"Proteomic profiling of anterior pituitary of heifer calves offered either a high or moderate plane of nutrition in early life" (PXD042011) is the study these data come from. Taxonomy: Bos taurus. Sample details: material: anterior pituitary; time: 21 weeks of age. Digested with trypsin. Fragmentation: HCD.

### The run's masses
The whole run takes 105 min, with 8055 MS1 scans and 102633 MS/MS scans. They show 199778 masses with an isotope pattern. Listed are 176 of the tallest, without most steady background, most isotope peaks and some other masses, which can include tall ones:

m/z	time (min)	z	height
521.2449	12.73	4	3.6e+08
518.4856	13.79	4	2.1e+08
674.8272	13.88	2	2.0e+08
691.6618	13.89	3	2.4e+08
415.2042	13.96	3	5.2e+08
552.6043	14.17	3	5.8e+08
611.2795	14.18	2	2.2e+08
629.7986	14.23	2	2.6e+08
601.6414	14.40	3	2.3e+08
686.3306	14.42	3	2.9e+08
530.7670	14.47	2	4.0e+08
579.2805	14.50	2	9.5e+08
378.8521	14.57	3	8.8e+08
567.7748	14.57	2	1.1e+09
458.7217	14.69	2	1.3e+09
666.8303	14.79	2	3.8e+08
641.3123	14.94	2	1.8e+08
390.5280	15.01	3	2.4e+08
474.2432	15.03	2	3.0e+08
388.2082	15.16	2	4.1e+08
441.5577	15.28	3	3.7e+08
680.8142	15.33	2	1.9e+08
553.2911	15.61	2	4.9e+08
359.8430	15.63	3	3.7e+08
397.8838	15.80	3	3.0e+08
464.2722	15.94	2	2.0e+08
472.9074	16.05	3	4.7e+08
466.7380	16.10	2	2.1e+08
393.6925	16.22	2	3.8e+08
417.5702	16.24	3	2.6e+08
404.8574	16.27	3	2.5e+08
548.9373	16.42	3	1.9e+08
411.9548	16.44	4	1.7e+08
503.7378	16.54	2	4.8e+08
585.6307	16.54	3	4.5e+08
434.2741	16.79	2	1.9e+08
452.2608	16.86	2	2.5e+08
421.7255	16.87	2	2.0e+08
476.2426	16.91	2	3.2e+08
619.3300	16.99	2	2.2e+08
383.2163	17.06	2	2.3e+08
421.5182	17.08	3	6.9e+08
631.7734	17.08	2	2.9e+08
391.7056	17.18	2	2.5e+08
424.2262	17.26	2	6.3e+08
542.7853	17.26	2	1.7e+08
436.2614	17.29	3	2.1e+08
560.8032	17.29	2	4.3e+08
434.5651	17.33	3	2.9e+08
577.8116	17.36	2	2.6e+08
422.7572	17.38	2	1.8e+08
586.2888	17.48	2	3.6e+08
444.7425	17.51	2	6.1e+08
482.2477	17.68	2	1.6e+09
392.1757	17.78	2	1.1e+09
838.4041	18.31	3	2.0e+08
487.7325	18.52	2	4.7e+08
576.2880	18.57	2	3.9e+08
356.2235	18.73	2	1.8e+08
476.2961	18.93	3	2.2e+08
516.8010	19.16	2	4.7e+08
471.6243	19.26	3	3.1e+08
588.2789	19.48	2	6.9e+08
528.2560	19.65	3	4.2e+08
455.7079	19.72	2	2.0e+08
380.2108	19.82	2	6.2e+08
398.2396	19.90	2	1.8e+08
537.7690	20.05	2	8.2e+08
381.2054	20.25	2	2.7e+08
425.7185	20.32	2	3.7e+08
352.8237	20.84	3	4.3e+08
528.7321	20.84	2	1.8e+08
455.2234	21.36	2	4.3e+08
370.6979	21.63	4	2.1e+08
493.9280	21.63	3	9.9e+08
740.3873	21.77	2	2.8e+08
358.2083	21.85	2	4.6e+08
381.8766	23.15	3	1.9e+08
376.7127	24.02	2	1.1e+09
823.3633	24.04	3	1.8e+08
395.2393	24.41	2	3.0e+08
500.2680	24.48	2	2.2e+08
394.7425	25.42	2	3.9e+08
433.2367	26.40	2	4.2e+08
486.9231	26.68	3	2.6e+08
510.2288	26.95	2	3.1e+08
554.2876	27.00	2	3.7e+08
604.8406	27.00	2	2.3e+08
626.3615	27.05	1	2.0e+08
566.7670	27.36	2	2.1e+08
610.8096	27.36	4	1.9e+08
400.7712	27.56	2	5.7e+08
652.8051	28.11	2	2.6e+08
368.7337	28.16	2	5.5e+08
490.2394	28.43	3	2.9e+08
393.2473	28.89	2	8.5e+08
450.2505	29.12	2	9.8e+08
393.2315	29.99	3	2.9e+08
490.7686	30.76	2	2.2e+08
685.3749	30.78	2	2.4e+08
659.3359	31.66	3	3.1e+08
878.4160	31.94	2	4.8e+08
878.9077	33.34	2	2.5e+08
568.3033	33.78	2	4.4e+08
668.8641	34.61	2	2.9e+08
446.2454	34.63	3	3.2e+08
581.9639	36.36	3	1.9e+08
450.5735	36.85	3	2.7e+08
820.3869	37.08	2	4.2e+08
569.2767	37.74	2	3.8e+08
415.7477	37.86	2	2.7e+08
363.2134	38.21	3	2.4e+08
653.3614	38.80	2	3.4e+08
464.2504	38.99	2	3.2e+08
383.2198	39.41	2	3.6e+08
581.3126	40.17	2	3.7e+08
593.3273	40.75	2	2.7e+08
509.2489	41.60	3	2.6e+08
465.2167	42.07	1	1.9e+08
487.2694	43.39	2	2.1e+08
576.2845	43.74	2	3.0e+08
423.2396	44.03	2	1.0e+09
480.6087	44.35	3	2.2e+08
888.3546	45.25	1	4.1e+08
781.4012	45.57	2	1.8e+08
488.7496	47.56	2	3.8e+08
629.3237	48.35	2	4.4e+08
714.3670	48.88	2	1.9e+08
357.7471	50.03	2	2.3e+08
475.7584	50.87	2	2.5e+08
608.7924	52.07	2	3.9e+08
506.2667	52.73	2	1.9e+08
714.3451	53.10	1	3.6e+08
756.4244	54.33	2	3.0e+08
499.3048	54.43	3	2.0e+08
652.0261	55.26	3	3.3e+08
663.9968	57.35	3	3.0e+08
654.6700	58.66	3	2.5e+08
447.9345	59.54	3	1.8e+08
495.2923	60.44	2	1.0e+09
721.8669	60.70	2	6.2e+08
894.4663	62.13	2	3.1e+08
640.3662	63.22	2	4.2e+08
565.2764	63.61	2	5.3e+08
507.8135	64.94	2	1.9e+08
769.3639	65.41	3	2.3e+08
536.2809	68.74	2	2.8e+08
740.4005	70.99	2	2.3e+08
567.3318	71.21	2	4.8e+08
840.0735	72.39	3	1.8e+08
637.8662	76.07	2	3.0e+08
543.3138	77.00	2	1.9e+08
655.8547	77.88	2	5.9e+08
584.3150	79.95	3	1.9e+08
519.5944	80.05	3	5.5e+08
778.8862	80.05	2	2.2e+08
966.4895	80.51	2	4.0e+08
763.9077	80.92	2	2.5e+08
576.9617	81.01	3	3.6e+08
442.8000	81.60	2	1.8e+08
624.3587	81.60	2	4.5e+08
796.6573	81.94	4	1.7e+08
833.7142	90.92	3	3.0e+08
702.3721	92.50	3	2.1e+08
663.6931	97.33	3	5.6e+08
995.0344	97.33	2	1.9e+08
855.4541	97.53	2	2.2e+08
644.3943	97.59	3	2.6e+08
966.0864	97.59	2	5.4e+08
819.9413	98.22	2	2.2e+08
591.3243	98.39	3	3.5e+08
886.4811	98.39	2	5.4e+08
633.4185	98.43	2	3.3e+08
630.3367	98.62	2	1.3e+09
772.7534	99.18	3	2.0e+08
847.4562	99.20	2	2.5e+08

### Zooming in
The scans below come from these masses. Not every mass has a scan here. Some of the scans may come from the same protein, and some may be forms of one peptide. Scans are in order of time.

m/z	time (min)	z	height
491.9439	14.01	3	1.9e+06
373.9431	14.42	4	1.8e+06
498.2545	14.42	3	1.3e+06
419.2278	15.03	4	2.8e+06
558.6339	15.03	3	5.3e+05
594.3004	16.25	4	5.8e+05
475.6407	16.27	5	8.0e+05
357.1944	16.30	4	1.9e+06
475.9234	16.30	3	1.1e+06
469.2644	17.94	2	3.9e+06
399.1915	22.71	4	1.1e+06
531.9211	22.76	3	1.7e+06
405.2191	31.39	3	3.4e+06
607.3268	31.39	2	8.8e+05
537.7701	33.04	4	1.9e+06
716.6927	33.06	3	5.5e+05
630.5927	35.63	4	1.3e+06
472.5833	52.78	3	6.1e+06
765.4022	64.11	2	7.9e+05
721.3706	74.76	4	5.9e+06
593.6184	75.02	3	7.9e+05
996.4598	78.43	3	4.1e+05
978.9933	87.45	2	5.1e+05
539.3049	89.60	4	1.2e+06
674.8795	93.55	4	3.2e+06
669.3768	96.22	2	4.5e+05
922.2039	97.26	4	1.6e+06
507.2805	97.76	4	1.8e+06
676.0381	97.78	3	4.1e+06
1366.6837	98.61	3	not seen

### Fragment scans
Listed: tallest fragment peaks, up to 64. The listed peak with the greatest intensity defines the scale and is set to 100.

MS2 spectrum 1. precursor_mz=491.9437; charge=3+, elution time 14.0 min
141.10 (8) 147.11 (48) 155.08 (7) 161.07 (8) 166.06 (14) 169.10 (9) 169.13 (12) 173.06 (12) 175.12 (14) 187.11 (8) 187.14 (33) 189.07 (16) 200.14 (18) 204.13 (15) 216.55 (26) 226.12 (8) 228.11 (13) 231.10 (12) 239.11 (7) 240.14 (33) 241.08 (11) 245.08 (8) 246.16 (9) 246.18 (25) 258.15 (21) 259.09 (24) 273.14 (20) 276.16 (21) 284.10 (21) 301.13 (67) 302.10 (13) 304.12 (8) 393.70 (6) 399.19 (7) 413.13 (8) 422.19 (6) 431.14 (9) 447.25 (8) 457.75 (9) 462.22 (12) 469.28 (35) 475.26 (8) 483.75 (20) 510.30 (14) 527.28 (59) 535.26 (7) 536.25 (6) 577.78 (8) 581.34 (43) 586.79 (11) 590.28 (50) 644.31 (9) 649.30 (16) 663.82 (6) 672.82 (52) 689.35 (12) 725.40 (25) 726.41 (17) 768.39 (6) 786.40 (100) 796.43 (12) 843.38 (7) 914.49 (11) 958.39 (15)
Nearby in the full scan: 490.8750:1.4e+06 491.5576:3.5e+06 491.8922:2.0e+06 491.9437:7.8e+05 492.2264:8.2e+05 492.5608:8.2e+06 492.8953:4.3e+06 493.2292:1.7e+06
Interpreted peaks: 147.11 -> y1, 258.15 -> y2-NH3, 447.25 -> y9²⁺, 469.28 -> y4, 510.30 -> b6, 581.34 -> b7, 725.40 -> y7, 796.43 -> y8
Putative peptide: KPAAAAAPAGAQPPQK (90%)
From: DIRAS family GTPase 3 (DIRAS3, Q3ZBQ6)

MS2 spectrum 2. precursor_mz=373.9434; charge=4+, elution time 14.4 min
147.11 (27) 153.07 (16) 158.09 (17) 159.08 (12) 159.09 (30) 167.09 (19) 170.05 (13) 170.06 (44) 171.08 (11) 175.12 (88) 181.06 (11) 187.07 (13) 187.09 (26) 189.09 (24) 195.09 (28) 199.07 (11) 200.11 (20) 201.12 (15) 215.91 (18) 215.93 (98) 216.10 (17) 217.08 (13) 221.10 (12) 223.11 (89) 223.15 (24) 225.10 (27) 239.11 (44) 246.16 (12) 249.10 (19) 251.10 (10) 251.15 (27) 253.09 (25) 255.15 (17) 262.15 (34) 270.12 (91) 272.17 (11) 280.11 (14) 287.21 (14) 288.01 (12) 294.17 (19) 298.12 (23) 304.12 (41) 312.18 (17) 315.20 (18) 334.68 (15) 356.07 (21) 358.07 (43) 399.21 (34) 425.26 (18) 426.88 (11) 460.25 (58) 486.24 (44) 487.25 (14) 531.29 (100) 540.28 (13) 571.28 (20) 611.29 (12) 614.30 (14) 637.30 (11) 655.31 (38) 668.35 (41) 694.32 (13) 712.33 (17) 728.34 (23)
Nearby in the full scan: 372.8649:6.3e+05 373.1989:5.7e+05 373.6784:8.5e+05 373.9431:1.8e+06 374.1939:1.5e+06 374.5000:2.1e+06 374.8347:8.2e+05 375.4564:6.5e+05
Interpreted peaks: 158.09 -> y1-NH3, 175.12 -> y1, 255.15 -> y2-NH3, 272.17 -> y2, 334.68 -> y6²⁺, 426.88 -> y12³⁺, 460.25 -> y4, 531.29 -> y5, 571.28 -> y11²⁺, 611.29 -> b12²⁺, 668.35 -> y6, 694.32 -> b7-H2O, 712.33 -> b7
Putative peptide: LTHDASSIHASTPR (99%)
From: WD repeat domain 47 (WDR47, A0AAA9TQT5)

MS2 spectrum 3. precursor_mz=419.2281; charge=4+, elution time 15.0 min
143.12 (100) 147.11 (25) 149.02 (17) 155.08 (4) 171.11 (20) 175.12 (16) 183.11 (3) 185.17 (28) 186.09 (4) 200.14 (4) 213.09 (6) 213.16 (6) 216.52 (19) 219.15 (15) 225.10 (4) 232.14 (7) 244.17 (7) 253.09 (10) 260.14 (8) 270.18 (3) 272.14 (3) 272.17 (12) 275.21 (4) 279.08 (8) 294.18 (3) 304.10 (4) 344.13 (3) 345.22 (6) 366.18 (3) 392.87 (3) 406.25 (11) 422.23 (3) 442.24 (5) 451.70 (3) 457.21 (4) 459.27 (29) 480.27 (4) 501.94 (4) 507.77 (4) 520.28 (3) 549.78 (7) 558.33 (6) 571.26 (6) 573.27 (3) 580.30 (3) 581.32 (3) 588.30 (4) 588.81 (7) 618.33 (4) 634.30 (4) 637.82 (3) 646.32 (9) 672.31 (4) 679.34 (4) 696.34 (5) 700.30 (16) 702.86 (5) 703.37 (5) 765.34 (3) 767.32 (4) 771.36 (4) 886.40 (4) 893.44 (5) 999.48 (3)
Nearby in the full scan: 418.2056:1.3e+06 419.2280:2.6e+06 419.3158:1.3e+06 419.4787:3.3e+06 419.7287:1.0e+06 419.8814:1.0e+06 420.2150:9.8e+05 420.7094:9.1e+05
Interpreted peaks: 143.12 -> a2, 147.11 -> y1, 171.11 -> b2, 270.18 -> b3, 275.21 -> y2, 344.13 -> int(PDM), 366.18 -> int(LDH), 392.87 -> y10³⁺, 406.25 -> y3, 422.23 -> int(HGAR), 501.94 -> y13³⁺, 520.28 -> y9²⁺, 588.81 -> y10²⁺, 618.33 -> y5, 646.32 -> y11²⁺, 702.86 -> y12²⁺, 703.37 -> y12²⁺+i
Putative peptide: GLVLDHGARHPDMKK (99%)
From: T-complex protein 1 subunit zeta (CCT6A, Q3MHL7) (or a close relative)
Further peaks fit a co-eluting peptide: RDQGNEVNIGR (3+, m/z 419.88): 175.12 -> y1, 232.14 -> y2, 345.22 -> y3, 457.21 -> b4, 459.27 -> y4, 558.33 -> y5, 571.26 -> b5, 700.30 -> b6

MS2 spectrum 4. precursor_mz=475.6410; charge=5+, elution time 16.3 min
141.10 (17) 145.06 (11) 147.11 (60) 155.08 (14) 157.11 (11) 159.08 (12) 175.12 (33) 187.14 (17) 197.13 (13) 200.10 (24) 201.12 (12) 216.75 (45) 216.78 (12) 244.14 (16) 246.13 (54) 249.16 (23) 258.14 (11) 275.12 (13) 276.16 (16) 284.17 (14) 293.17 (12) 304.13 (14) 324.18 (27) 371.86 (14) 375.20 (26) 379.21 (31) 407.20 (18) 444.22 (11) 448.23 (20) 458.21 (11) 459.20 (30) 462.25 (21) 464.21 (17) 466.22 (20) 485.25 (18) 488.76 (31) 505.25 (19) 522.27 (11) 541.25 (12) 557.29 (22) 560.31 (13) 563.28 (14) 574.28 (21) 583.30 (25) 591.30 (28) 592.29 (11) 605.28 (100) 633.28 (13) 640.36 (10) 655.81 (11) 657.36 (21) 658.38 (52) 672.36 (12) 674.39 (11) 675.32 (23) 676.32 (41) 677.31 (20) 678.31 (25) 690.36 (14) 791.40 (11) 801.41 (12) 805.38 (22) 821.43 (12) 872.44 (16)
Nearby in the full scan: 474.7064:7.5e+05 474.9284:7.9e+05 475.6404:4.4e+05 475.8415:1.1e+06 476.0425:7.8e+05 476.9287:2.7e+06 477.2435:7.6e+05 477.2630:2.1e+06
Interpreted peaks: 147.11 -> y1, 284.17 -> y2, 293.17 -> y5²⁺, 485.25 -> y9²⁺, 541.25 -> b10²⁺, 583.30 -> y11²⁺, 605.28 -> b12²⁺, 672.36 -> y6, 801.41 -> y7, 872.44 -> y8
Putative peptide: PSRGERPEDGAGPVPAESSTLHK (90%)
From: Uncharacterized protein (ASNSD1, E1BB20)

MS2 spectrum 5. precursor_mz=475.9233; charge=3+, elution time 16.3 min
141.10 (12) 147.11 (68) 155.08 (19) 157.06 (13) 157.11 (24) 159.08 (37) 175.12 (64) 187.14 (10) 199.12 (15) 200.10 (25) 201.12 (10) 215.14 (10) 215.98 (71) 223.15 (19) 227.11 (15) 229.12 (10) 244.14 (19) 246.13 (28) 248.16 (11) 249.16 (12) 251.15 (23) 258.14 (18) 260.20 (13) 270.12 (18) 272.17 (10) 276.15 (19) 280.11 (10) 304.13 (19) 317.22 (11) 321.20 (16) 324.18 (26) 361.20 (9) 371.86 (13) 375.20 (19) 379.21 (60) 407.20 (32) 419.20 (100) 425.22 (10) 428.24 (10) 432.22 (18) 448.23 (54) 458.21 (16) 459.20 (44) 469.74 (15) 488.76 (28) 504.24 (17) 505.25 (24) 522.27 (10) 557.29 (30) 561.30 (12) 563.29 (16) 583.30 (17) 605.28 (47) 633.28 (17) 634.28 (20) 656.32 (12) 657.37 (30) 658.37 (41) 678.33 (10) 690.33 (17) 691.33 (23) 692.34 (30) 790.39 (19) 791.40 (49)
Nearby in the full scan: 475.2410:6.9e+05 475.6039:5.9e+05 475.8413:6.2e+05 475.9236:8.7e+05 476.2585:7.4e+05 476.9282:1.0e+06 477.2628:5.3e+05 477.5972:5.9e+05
Interpreted peaks: 157.11 -> y1-H2O, 175.12 -> y1, 200.10 -> b3, 324.18 -> y6²⁺, 428.24 -> y4-NH3, 432.22 -> y8²⁺, 488.76 -> y9²⁺, 557.29 -> y10²⁺
Putative peptide: AGALHITDTTGGRR (90%)
From: DIRAS family GTPase 3 (DIRAS3, Q3ZBQ6)

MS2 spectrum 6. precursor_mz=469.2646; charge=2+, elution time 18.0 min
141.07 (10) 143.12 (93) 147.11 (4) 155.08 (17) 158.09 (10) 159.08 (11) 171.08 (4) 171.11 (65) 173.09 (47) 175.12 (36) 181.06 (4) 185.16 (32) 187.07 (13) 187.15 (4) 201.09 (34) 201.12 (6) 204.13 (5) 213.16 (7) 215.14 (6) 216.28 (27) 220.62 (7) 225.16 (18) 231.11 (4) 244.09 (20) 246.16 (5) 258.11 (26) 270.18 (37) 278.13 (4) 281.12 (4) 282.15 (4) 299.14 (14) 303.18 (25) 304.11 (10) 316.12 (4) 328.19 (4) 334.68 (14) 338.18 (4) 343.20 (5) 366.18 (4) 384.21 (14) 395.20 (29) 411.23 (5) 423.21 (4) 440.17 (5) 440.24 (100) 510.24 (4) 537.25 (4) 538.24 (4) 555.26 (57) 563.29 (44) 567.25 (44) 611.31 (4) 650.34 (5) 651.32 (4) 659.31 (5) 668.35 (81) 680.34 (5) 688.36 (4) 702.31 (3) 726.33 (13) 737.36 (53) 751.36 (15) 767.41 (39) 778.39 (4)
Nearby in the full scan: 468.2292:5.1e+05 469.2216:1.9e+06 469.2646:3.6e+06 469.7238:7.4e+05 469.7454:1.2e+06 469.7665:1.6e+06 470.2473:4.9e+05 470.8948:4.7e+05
Compared with scan 3, this peptide measures about 736.37 Da lighter. The peaks in common include scan 3's b2 and b3. Shifted by that mass, divided by the ion's charge: scan 3's y10²⁺ to 220.62 (y4²⁺ here), y11²⁺ to 278.13 (y5²⁺ here), y12²⁺ to 334.68 (y6²⁺ here).
Interpreted peaks: 143.12 -> a2, 158.09 -> y1-NH3, 171.11 -> b2, 175.12 -> y1, 185.16 -> int(LV-CO), 213.16 -> int(LV), 220.62 -> y4²⁺, 246.16 -> y2, 270.18 -> b3, 278.13 -> y5²⁺, 303.18 -> y3, 328.19 -> int(VLD), 334.68 -> y6²⁺, 366.18 -> int(LDH), 384.21 -> y7²⁺, 423.21 -> y4-NH3, 440.24 -> y4, 537.25 -> y5-H2O, 538.24 -> y5-NH3, 555.26 -> y5, 650.34 -> y6-H2O, 651.32 -> y6-NH3, 668.35 -> y6, 767.41 -> y7
Putative peptide: GLVLDHGAR (99%)
From: T-complex protein 1 subunit zeta (CCT6A, Q3MHL7) (or a close relative)

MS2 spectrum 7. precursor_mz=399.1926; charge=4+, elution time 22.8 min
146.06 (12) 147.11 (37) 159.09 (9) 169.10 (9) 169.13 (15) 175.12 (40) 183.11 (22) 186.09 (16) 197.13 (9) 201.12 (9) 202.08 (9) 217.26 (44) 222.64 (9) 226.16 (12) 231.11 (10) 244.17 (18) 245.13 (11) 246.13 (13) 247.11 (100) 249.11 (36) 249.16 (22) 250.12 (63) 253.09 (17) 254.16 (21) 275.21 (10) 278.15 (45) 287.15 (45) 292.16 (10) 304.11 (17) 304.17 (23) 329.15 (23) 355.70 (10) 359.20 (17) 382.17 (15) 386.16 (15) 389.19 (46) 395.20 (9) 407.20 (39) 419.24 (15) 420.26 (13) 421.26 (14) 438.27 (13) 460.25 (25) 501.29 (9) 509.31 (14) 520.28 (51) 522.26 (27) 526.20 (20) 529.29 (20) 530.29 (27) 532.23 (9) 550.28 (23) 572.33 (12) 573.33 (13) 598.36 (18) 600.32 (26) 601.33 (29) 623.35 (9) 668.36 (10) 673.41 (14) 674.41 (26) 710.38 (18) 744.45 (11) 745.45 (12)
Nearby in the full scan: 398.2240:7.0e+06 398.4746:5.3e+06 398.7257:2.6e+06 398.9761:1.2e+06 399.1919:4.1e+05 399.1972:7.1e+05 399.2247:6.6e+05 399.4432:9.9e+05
Interpreted peaks: 147.11 -> y1, 159.09 -> Imm-W, 275.21 -> y2, 355.70 -> y6²⁺, 395.20 -> y10³⁺, 438.27 -> y3, 460.25 -> y8-H2O²⁺, 509.31 -> y4, 526.20 -> b4, 623.35 -> y5, 710.38 -> y6
Putative peptide: SWHDMQVSNAYKK (90%)
From: a variant or close relative of TPD52 like 2 (TPD52L2, A0A3Q1MQD7)

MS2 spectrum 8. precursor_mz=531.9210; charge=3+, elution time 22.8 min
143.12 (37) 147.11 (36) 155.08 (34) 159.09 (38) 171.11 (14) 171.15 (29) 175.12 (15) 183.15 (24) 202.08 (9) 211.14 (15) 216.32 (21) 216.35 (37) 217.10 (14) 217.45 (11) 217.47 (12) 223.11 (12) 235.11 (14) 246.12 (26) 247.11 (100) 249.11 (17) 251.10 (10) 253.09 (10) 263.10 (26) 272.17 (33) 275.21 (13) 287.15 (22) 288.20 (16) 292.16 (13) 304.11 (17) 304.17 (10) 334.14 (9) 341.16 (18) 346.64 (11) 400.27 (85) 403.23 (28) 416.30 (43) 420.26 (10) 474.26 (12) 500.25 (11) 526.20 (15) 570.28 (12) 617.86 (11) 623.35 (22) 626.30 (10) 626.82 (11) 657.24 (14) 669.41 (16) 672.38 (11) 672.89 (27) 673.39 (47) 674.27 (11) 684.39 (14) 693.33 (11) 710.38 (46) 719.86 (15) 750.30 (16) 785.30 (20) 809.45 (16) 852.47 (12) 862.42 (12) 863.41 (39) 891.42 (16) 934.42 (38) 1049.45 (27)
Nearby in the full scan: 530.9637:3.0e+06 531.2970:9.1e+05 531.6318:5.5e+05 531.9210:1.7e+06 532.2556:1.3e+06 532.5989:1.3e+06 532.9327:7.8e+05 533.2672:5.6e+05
Same neutral mass as scan 7, in a different charge state and at about the same time. The peaks in common include scan 7's b4, y1, y2, y5 and y6.
Interpreted peaks: 147.11 -> y1, 159.09 -> Imm-W, 246.12 -> a2, 275.21 -> y2, 420.26 -> y3-H2O, 526.20 -> b4, 623.35 -> y5, 657.24 -> b5, 710.38 -> y6, 785.30 -> b6, 809.45 -> y7
Putative peptide: SWHDMQVSNAYKK (99%)
From: a variant or close relative of TPD52 like 2 (TPD52L2, A0A3Q1MQD7)

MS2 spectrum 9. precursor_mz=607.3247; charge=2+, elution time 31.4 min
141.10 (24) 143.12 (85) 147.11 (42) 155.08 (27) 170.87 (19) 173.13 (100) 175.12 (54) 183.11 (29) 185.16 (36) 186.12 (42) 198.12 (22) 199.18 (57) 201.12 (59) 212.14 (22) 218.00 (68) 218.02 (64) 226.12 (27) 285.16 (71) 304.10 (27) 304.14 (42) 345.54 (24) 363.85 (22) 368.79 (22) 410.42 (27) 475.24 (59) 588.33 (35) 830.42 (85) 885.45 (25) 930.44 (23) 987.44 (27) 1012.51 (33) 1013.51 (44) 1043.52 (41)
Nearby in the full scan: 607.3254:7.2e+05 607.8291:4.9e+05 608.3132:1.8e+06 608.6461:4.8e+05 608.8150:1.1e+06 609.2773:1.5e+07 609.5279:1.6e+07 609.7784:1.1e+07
Interpreted peaks: 143.12 -> a2, 175.12 -> y1, 285.16 -> b3, 475.24 -> y3, 588.33 -> y4, 830.42 -> y6
Putative peptide: GINVNQLHYR (99%)
From: Inositol polyphosphate 5-phosphatase OCRL (OCRL, A0A3Q1N3L2)

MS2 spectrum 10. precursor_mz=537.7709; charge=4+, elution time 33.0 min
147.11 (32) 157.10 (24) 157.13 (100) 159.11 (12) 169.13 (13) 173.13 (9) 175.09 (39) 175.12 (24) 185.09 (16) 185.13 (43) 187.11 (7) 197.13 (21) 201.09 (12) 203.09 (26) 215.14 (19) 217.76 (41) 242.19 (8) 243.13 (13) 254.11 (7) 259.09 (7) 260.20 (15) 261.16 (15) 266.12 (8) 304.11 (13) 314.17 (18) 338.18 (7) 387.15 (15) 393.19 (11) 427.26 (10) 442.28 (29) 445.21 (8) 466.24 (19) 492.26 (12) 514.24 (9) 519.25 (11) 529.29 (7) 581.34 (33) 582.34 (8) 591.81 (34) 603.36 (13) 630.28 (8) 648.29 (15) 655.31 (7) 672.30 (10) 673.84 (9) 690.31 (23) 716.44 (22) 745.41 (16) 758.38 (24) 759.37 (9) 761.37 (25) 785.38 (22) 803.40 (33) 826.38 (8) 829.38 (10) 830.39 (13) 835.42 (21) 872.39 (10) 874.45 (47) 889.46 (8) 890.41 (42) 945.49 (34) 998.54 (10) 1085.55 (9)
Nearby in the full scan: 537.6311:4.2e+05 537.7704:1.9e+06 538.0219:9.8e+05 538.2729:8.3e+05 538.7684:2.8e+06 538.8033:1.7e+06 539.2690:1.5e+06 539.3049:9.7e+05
Interpreted peaks: 147.11 -> y1, 157.10 -> a2, 185.09 -> b2, 242.19 -> y2-H2O, 260.20 -> y2, 338.18 -> int(SHL), 387.15 -> int(PSSD), 445.21 -> int(PPSY), 514.24 -> b5-H2O, 581.34 -> y5, 591.81 -> y11²⁺, 672.30 -> b7-H2O, 690.31 -> b7, 785.38 -> b8-H2O, 803.40 -> b8, 998.54 -> y9, 1085.55 -> y10
Putative peptide: SPPSYSALYPSSDSKPSHLK (90%)
From: Synaptopodin (SYNPO, E1BA93)
Further peaks fit a co-eluting peptide: AIEIEEENK (2+, m/z 537.77): 185.13 -> b2, 261.16 -> y2, 314.17 -> b3, 427.26 -> b4, 761.37 -> y6, 890.41 -> y7

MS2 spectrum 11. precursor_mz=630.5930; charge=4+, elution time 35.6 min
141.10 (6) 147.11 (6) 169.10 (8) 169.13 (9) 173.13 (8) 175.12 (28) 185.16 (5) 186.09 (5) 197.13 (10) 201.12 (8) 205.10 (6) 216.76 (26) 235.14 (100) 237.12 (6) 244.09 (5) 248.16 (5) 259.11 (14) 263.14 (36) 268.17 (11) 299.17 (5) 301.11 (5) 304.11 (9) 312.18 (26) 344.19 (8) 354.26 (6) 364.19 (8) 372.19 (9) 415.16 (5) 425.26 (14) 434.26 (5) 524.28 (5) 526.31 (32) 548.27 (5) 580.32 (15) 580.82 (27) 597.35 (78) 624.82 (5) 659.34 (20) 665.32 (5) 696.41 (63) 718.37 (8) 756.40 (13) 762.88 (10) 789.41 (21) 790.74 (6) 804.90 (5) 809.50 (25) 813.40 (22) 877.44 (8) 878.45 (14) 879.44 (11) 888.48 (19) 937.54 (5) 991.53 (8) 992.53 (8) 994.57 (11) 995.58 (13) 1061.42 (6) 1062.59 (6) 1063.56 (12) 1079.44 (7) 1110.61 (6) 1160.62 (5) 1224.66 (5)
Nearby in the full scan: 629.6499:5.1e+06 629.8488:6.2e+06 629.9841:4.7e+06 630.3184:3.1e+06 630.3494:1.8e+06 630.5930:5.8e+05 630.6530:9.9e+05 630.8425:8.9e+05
Interpreted peaks: 173.13 -> a2, 175.12 -> y1, 201.12 -> b2, 524.28 -> y10²⁺, 580.32 -> y16³⁺, 659.34 -> y6, 756.40 -> y7, 804.90 -> y15-NH3²⁺
Putative peptide: ISLQNQPIGVHREPPPPPSSVNR (90%)
From: Inositol polyphosphate 5-phosphatase OCRL (OCRL, A0A3Q1N3L2)
Further peaks fit a co-eluting peptide: VYTGNENDGQIVATIHR (3+, m/z 629.65): 263.14 -> b2, 312.18 -> y2, 364.19 -> b3, 425.26 -> y3, 526.31 -> y4, 597.35 -> y5, 696.41 -> y6, 809.50 -> y7, 994.57 -> y9

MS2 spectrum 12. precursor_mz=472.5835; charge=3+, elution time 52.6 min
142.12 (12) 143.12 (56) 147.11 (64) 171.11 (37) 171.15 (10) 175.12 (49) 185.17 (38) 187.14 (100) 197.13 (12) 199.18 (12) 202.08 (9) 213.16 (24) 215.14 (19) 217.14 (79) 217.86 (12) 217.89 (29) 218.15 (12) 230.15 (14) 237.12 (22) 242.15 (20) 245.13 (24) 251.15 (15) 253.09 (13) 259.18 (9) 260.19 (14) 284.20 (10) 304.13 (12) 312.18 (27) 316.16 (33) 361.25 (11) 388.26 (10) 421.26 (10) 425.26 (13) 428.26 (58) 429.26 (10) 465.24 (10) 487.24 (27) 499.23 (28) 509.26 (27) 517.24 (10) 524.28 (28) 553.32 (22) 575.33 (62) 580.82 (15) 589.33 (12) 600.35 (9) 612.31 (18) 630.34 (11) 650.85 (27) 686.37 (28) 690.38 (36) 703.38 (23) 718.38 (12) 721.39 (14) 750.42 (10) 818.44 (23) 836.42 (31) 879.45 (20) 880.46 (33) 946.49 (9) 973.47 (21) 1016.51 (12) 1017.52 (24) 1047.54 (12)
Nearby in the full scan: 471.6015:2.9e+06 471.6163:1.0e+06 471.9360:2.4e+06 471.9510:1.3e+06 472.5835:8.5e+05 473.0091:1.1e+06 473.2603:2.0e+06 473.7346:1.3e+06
Interpreted peaks: 147.11 -> y1, 217.14 -> a2, 218.15 -> y2, 242.15 -> int(GLA), 245.13 -> b2, 388.26 -> y4, 425.26 -> b4-H2O, 487.24 -> y9²⁺, 703.38 -> y7-H2O, 721.39 -> y7, 836.42 -> y8, 973.47 -> y9
Putative peptide: MLVVHDGFEGLAK (99%)
From: ATP-dependent 6-phosphofructokinase, muscle type (PFKM, Q0IIG5)
Further peaks fit a co-eluting peptide: GGSPFAIVITQQHQIHR (4+, m/z 473.01): 175.12 -> y1, 202.08 -> b3, 312.18 -> y2, 517.24 -> b6, 553.32 -> y4, 690.38 -> y5, 818.44 -> y6, 946.49 -> y7

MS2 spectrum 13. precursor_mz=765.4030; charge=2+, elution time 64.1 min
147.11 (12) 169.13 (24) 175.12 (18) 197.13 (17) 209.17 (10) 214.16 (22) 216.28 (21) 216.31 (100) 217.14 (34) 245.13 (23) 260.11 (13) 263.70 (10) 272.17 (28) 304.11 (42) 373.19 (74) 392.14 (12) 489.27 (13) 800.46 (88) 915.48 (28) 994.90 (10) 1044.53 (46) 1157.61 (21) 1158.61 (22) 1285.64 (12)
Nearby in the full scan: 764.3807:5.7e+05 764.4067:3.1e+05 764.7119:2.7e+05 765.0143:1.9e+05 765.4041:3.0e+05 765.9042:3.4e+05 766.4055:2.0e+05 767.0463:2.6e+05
Interpreted peaks: 175.12 -> y1, 217.14 -> a2, 245.13 -> b2, 260.11 -> int(MQ), 373.19 -> b3, 489.27 -> y4, 800.46 -> y7, 915.48 -> y8, 1044.53 -> y9, 1157.61 -> y10, 1158.61 -> y10+i
Putative peptide: LMQIEDPTLLNSR (99%)
From: Patatin like phospholipase domain containing 6 (PNPLA6, F1MJZ8)

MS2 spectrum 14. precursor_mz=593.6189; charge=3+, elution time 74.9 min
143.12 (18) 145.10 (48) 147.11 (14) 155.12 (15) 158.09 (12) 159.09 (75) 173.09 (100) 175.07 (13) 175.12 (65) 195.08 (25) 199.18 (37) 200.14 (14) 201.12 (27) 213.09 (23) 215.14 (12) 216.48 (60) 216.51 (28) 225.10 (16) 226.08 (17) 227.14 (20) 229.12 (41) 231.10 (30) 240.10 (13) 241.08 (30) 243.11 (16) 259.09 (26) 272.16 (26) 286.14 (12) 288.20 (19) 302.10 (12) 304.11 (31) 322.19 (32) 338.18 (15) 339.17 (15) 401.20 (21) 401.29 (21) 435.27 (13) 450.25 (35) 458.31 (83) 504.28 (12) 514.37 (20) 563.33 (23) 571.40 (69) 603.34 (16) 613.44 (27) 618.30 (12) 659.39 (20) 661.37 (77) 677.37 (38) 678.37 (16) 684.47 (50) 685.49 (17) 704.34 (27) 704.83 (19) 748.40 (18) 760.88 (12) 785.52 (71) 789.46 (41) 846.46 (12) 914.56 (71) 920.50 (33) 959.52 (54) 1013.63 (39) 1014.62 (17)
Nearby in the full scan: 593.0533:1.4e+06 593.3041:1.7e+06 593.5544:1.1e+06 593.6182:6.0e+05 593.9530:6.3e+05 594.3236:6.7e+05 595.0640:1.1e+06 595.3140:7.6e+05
Interpreted peaks: 158.09 -> y1-NH3, 159.09 -> Imm-W, 175.12 -> y1, 231.10 -> a2, 241.08 -> b2-H2O, 259.09 -> b2, 286.14 -> int(LGD), 302.10 -> int(GDE), 322.19 -> y2, 435.27 -> y3, 661.37 -> y5, 704.34 -> y11²⁺, 760.88 -> y12²⁺, 789.46 -> y6, 920.50 -> y7
Putative peptide: EELGDEWMKPELFR (99%)
From: Deoxyribose-phosphate aldolase (DERA, Q3T0V9)
Further peaks fit a co-eluting peptide: TAVETAVLLLR (2+, m/z 593.36): 173.09 -> b2, 272.16 -> b3, 288.20 -> y2, 401.20 -> b4, 401.29 -> y3, 514.37 -> y4, 613.44 -> y5, 785.52 -> y7, 1013.63 -> y9

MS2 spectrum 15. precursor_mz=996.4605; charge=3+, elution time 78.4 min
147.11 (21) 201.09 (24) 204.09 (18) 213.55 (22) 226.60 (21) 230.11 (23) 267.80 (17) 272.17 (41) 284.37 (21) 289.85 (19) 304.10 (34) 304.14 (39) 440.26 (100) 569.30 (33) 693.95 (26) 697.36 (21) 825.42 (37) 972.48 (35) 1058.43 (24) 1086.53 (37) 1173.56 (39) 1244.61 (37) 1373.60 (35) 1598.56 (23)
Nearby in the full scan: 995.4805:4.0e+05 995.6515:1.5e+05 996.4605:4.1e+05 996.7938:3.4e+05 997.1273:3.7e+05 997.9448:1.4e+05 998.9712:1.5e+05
Interpreted peaks: 201.09 -> int(EA), 272.17 -> y2, 440.26 -> y4, 569.30 -> y5, 697.36 -> y6, 825.42 -> y7, 972.48 -> y8, 1058.43 -> b10, 1086.53 -> y9, 1173.56 -> y10, 1244.61 -> y11, 1373.60 -> b13
Putative peptide: DQGEAGLEEEPFALGAEASNFQQEPAPR (90%)
From: Synaptopodin (SYNPO, E1BA93)

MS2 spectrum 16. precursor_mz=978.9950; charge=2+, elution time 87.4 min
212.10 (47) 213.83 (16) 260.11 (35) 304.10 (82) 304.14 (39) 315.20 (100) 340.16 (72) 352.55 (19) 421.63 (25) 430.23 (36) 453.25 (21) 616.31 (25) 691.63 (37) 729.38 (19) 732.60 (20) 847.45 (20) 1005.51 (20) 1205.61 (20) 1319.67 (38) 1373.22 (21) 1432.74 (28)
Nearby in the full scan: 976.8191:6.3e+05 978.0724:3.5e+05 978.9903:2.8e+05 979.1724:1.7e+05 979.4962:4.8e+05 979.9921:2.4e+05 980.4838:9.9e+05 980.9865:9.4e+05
Interpreted peaks: 315.20 -> y3, 340.16 -> int(PNQ), 430.23 -> y4, 453.25 -> int(PNQL), 616.31 -> y5, 729.38 -> y6, 1005.51 -> y8, 1205.61 -> y10, 1319.67 -> y11, 1432.74 -> y12
Putative peptide: ANPNQLNTVEFLWDPAK (99%)
From: Transcription factor CP2 (TFCP2, A0ABZ3NNI1)

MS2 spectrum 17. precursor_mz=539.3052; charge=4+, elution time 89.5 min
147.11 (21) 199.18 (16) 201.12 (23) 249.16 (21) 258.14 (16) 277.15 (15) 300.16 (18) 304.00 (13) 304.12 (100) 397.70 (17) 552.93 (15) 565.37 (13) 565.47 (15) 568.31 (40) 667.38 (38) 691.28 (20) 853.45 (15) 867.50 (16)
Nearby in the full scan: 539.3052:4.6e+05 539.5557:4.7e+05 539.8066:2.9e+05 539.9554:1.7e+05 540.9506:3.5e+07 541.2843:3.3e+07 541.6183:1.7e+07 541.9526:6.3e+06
Interpreted peaks: 147.11 -> y1, 258.14 -> y2-H2O, 300.16 -> int(ADI), 568.31 -> b4, 667.38 -> b5, 853.45 -> b7, 867.50 -> y7
Putative peptide: KYIYVADILAHEIHVLEK (90%)
From: Serum paraoxonase/arylesterase 2 (PON2, Q58DS7)

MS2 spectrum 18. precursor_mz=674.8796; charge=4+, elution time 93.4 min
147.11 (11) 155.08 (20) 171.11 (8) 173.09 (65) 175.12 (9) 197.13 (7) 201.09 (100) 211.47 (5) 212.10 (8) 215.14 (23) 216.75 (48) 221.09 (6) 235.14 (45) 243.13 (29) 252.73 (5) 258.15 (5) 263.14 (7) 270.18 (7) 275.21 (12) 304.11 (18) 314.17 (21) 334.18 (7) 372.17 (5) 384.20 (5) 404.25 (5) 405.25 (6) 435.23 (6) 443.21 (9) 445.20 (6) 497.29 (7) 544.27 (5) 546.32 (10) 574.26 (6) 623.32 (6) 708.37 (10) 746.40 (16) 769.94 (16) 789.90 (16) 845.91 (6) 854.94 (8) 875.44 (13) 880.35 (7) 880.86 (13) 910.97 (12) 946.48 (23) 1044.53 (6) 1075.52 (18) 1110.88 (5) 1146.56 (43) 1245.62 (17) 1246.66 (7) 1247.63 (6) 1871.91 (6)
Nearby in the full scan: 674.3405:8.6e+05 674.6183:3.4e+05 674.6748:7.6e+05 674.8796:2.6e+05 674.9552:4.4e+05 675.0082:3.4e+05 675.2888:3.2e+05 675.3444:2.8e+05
Interpreted peaks: -
Putative peptide: no confident match
A peptide near this m/z would explain some peaks: AELEYGLVAEAEAEAAEKK (3+, m/z 674.34): 147.11 -> y1, 201.09 -> b2, 275.21 -> y2, 314.17 -> b3, 443.21 -> b4, 546.32 -> y5, 746.40 -> y7, 875.44 -> b8, 946.48 -> y9, 1146.56 -> y11

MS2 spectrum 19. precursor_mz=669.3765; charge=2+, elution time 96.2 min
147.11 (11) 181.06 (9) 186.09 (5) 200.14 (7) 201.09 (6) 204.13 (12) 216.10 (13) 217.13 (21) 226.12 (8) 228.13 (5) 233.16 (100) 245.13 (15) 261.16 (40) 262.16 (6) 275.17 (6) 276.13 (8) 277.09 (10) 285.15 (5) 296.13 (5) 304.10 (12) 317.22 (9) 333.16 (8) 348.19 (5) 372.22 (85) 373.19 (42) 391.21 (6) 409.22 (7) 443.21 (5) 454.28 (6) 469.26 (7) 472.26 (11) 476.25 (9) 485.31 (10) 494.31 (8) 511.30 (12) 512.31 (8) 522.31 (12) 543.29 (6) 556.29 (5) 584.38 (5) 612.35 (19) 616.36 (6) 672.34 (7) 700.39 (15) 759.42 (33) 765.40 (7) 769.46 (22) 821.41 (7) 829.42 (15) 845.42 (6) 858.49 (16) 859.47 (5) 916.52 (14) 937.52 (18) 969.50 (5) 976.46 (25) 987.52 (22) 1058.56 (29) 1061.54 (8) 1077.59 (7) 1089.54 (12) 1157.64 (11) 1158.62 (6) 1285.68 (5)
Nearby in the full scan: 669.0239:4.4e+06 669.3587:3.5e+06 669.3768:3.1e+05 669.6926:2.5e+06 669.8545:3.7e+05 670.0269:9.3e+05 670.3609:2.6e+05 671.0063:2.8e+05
Interpreted peaks: 147.11 -> y1, 233.16 -> a2, 261.16 -> b2, 348.19 -> b3, 616.36 -> y6, 1077.59 -> y10
Putative peptide: LFSNFLGADLLK (90%)
From: a variant or close relative of Transcription factor CP2 (TFCP2, A0ABZ3NNI1)
Further peaks fit a co-eluting peptide: FLSQPFQVAEVFTGHLGK (3+, m/z 669.02): 204.13 -> y2, 317.22 -> y3, 454.28 -> y4, 511.30 -> y5, 612.35 -> y6, 759.42 -> y7, 858.49 -> y8, 1058.56 -> y10, 1157.64 -> y11

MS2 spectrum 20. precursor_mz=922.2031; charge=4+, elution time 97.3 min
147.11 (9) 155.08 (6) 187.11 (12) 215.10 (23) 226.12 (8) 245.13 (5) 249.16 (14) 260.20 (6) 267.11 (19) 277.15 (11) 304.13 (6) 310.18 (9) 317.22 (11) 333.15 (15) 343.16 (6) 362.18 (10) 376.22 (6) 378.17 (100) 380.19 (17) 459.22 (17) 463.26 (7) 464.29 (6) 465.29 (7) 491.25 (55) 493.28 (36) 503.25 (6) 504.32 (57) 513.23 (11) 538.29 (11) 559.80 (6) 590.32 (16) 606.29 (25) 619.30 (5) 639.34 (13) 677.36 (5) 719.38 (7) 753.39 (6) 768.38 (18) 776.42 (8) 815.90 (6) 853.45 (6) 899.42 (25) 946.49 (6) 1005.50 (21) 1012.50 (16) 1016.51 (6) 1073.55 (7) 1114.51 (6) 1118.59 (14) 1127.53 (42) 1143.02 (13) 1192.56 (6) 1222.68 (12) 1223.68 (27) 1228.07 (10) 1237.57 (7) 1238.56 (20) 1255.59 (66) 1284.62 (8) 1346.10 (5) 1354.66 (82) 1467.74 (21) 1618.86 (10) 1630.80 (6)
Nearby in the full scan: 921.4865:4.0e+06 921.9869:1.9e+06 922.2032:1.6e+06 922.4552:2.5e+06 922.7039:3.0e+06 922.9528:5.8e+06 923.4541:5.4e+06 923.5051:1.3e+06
Interpreted peaks: 147.11 -> y1, 260.20 -> y2, 267.11 -> b2, 310.18 -> y5²⁺, 343.16 -> int(NDI), 362.18 -> b3-H2O, 380.19 -> b3, 465.29 -> a4, 493.28 -> b4, 503.25 -> b9²⁺, 504.32 -> y4, 513.23 -> int(PSVND), 559.80 -> b10²⁺, 677.36 -> b6, 776.42 -> b7, 853.45 -> y7, 1005.50 -> b9, 1016.51 -> y8, 1114.51 -> y18²⁺, 1118.59 -> b10, 1143.02 -> y19²⁺, 1192.56 -> y20²⁺, 1228.07 -> y21²⁺, 1284.62 -> y22²⁺
Putative peptide: HELLPSVNDIIAVGPEHFYATNDHYFSDPFLK (99%)
From: Serum paraoxonase/arylesterase 2 (PON2, Q58DS7)
Further peaks fit a co-eluting peptide: DVYIVQDLMETDLYK (2+, m/z 922.95): 215.10 -> b2, 378.17 -> b3, 491.25 -> b4, 538.29 -> y4, 590.32 -> b5, 639.34 -> y5, 768.38 -> y6, 899.42 -> y7, 946.49 -> b8, 1012.50 -> y8, 1127.53 -> y9, 1255.59 -> y10, 1354.66 -> y11, 1467.74 -> y12, 1630.80 -> y13

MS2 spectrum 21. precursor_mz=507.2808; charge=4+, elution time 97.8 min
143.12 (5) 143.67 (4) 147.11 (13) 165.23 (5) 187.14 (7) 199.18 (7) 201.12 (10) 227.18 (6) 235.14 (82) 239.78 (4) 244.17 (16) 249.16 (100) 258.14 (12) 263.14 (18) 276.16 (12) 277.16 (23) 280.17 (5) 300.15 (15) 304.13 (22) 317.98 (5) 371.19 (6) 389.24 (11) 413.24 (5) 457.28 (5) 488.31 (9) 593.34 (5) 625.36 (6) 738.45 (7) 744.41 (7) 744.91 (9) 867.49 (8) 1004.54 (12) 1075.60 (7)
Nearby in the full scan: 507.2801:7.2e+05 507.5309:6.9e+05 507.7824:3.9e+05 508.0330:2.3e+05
Interpreted peaks: 147.11 -> y1, 199.18 -> int(IL-CO), 227.18 -> int(IL), 235.14 -> int(YV-CO), 249.16 -> a2, 258.14 -> y2-H2O, 263.14 -> int(YV), 276.16 -> y2, 277.16 -> b2, 300.15 -> int(ADI), 389.24 -> y3, 413.24 -> int(ADIL), 488.31 -> y4, 625.36 -> y5, 738.45 -> y6, 744.41 -> y13²⁺, 744.91 -> y13²⁺+i, 867.49 -> y7, 1004.54 -> y8, 1075.60 -> y9
Putative peptide: YIYVADILAHEIHVLEK (99%)
From: Serum paraoxonase/arylesterase 2 (PON2, Q58DS7)

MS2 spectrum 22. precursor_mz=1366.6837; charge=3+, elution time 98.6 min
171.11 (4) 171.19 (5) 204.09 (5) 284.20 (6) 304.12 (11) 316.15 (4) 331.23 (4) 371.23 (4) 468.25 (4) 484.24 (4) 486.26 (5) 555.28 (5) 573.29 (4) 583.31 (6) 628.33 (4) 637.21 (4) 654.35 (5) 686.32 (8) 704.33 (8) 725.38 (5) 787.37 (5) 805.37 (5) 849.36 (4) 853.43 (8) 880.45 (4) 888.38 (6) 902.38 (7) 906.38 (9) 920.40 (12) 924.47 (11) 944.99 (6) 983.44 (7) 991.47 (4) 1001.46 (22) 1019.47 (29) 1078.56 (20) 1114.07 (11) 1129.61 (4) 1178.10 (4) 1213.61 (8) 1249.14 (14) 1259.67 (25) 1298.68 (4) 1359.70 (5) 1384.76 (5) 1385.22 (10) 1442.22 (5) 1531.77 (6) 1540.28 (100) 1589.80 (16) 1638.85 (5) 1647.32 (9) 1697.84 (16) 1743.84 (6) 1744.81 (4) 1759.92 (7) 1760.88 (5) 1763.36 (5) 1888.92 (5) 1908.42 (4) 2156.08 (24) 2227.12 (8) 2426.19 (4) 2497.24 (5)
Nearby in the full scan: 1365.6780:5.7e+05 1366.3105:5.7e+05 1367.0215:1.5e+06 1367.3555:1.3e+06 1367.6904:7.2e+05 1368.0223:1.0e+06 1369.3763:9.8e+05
Interpreted peaks: 171.11 -> b2, 284.20 -> b3, 316.15 -> int(LSD), 331.23 -> y3, 371.23 -> b4, 468.25 -> b5-H2O, 486.26 -> b5, 555.28 -> b6-H2O, 573.29 -> b6, 583.31 -> int(PVDTAV), 686.32 -> b7-H2O, 704.33 -> b7, 787.37 -> b8-H2O, 805.37 -> b8, 880.45 -> y16²⁺, 902.38 -> b9-H2O, 920.40 -> b9, 944.99 -> y17²⁺, 991.47 -> a10, 1001.46 -> b10-H2O, 1019.47 -> b10, 1078.56 -> y20²⁺, 1114.07 -> y21²⁺, 1129.61 -> y10, 1178.10 -> y22²⁺, 1213.61 -> y23²⁺, 1249.14 -> y24²⁺, 1298.68 -> y25²⁺, 1359.70 -> y12, 1442.22 -> y28²⁺, 1531.77 -> y30-NH3²⁺, 1540.28 -> y30²⁺, 1589.80 -> y14, 1638.85 -> y32-NH3²⁺, 1647.32 -> y32²⁺, 1697.84 -> y33²⁺, 1743.84 -> b18, 1759.92 -> y16, 1763.36 -> y34²⁺, 1888.92 -> y17, 2156.08 -> y20, 2227.12 -> y21, 2497.24 -> y24
Putative peptide: GLLSDSMTDVPVDTAVAAQAPAVEGLTETEAEELRAELAK (99%)
From: TPD52 like 2 (TPD52L2, A0A3Q1MQD7)

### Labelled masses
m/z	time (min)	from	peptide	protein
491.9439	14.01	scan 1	KPAAAAAPAGAQPPQK	DIRAS3
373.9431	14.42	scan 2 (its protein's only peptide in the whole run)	LTHDASSIHASTPR	WDR47 (rests on one peptide)
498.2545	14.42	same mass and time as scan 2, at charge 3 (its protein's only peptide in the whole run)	LTHDASSIHASTPR	WDR47 (rests on one peptide)
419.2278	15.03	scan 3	GLVLDHGARHPDMKK	CCT6A (or a close relative)
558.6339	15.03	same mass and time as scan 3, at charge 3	GLVLDHGARHPDMKK	CCT6A (or a close relative)
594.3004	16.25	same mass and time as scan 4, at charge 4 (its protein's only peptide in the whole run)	PSRGERPEDGAGPVPAESSTLHK	ASNSD1 (rests on one peptide)
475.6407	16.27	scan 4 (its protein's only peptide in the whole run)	PSRGERPEDGAGPVPAESSTLHK	ASNSD1 (rests on one peptide)
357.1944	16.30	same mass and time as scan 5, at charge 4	AGALHITDTTGGRR	DIRAS3
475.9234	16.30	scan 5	AGALHITDTTGGRR	DIRAS3
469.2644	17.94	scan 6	GLVLDHGAR	CCT6A (or a close relative)
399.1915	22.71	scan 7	SWHDMQVSNAYKK	a variant or close relative of TPD52L2
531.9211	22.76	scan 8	SWHDMQVSNAYKK	a variant or close relative of TPD52L2
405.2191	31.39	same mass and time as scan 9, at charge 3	GINVNQLHYR	OCRL
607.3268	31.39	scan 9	GINVNQLHYR	OCRL
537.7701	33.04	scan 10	SPPSYSALYPSSDSKPSHLK	SYNPO
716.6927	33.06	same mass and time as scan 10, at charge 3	SPPSYSALYPSSDSKPSHLK	SYNPO
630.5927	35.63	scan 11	ISLQNQPIGVHREPPPPPSSVNR	OCRL
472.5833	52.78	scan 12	MLVVHDGFEGLAK	PFKM
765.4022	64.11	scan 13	LMQIEDPTLLNSR	PNPLA6
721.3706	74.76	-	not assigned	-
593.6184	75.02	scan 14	EELGDEWMKPELFR	DERA
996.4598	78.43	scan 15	DQGEAGLEEEPFALGAEASNFQQEPAPR	SYNPO
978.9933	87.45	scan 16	ANPNQLNTVEFLWDPAK	TFCP2
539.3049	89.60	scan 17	KYIYVADILAHEIHVLEK	PON2
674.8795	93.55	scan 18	not assigned	-
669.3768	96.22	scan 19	LFSNFLGADLLK	a variant or close relative of TFCP2
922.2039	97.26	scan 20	HELLPSVNDIIAVGPEHFYATNDHYFSDPFLK	PON2
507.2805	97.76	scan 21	YIYVADILAHEIHVLEK	PON2
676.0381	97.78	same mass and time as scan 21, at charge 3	YIYVADILAHEIHVLEK	PON2
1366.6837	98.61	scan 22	GLLSDSMTDVPVDTAVAAQAPAVEGLTETEAEELRAELAK	TPD52L2

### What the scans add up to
- Scans 1 and 5: 2 peptides of DIRAS family GTPase 3 (DIRAS3, Q3ZBQ6). These scans cover residues 83-96 and 200-215 of its 233 residues.
- Scans 3 and 6: 2 peptides of T-complex protein 1 subunit zeta (CCT6A, Q3MHL7). These scans cover residues 209-223 of its 531 residues. Each could also come from a close relative.
- Scans 7, 8 and 22: 2 peptides of TPD52 like 2 (TPD52L2, A0A3Q1MQD7) or of its close relatives.
- Scans 9 and 11: 2 peptides of Inositol polyphosphate 5-phosphatase OCRL (OCRL, A0A3Q1N3L2). These scans cover residues 161-183 and 468-477 of its 864 residues.
- Scans 10 and 15: 2 peptides of Synaptopodin (SYNPO, E1BA93). These scans cover residues 579-598 and 653-680 of its 1128 residues.
- Scans 16 and 19: 2 peptides of Transcription factor CP2 (TFCP2, A0ABZ3NNI1) or of its close relatives.
- Scans 17, 20 and 21: 3 peptides of Serum paraoxonase/arylesterase 2 (PON2, Q58DS7). These scans cover residues 160-191 and 232-249 of its 354 residues.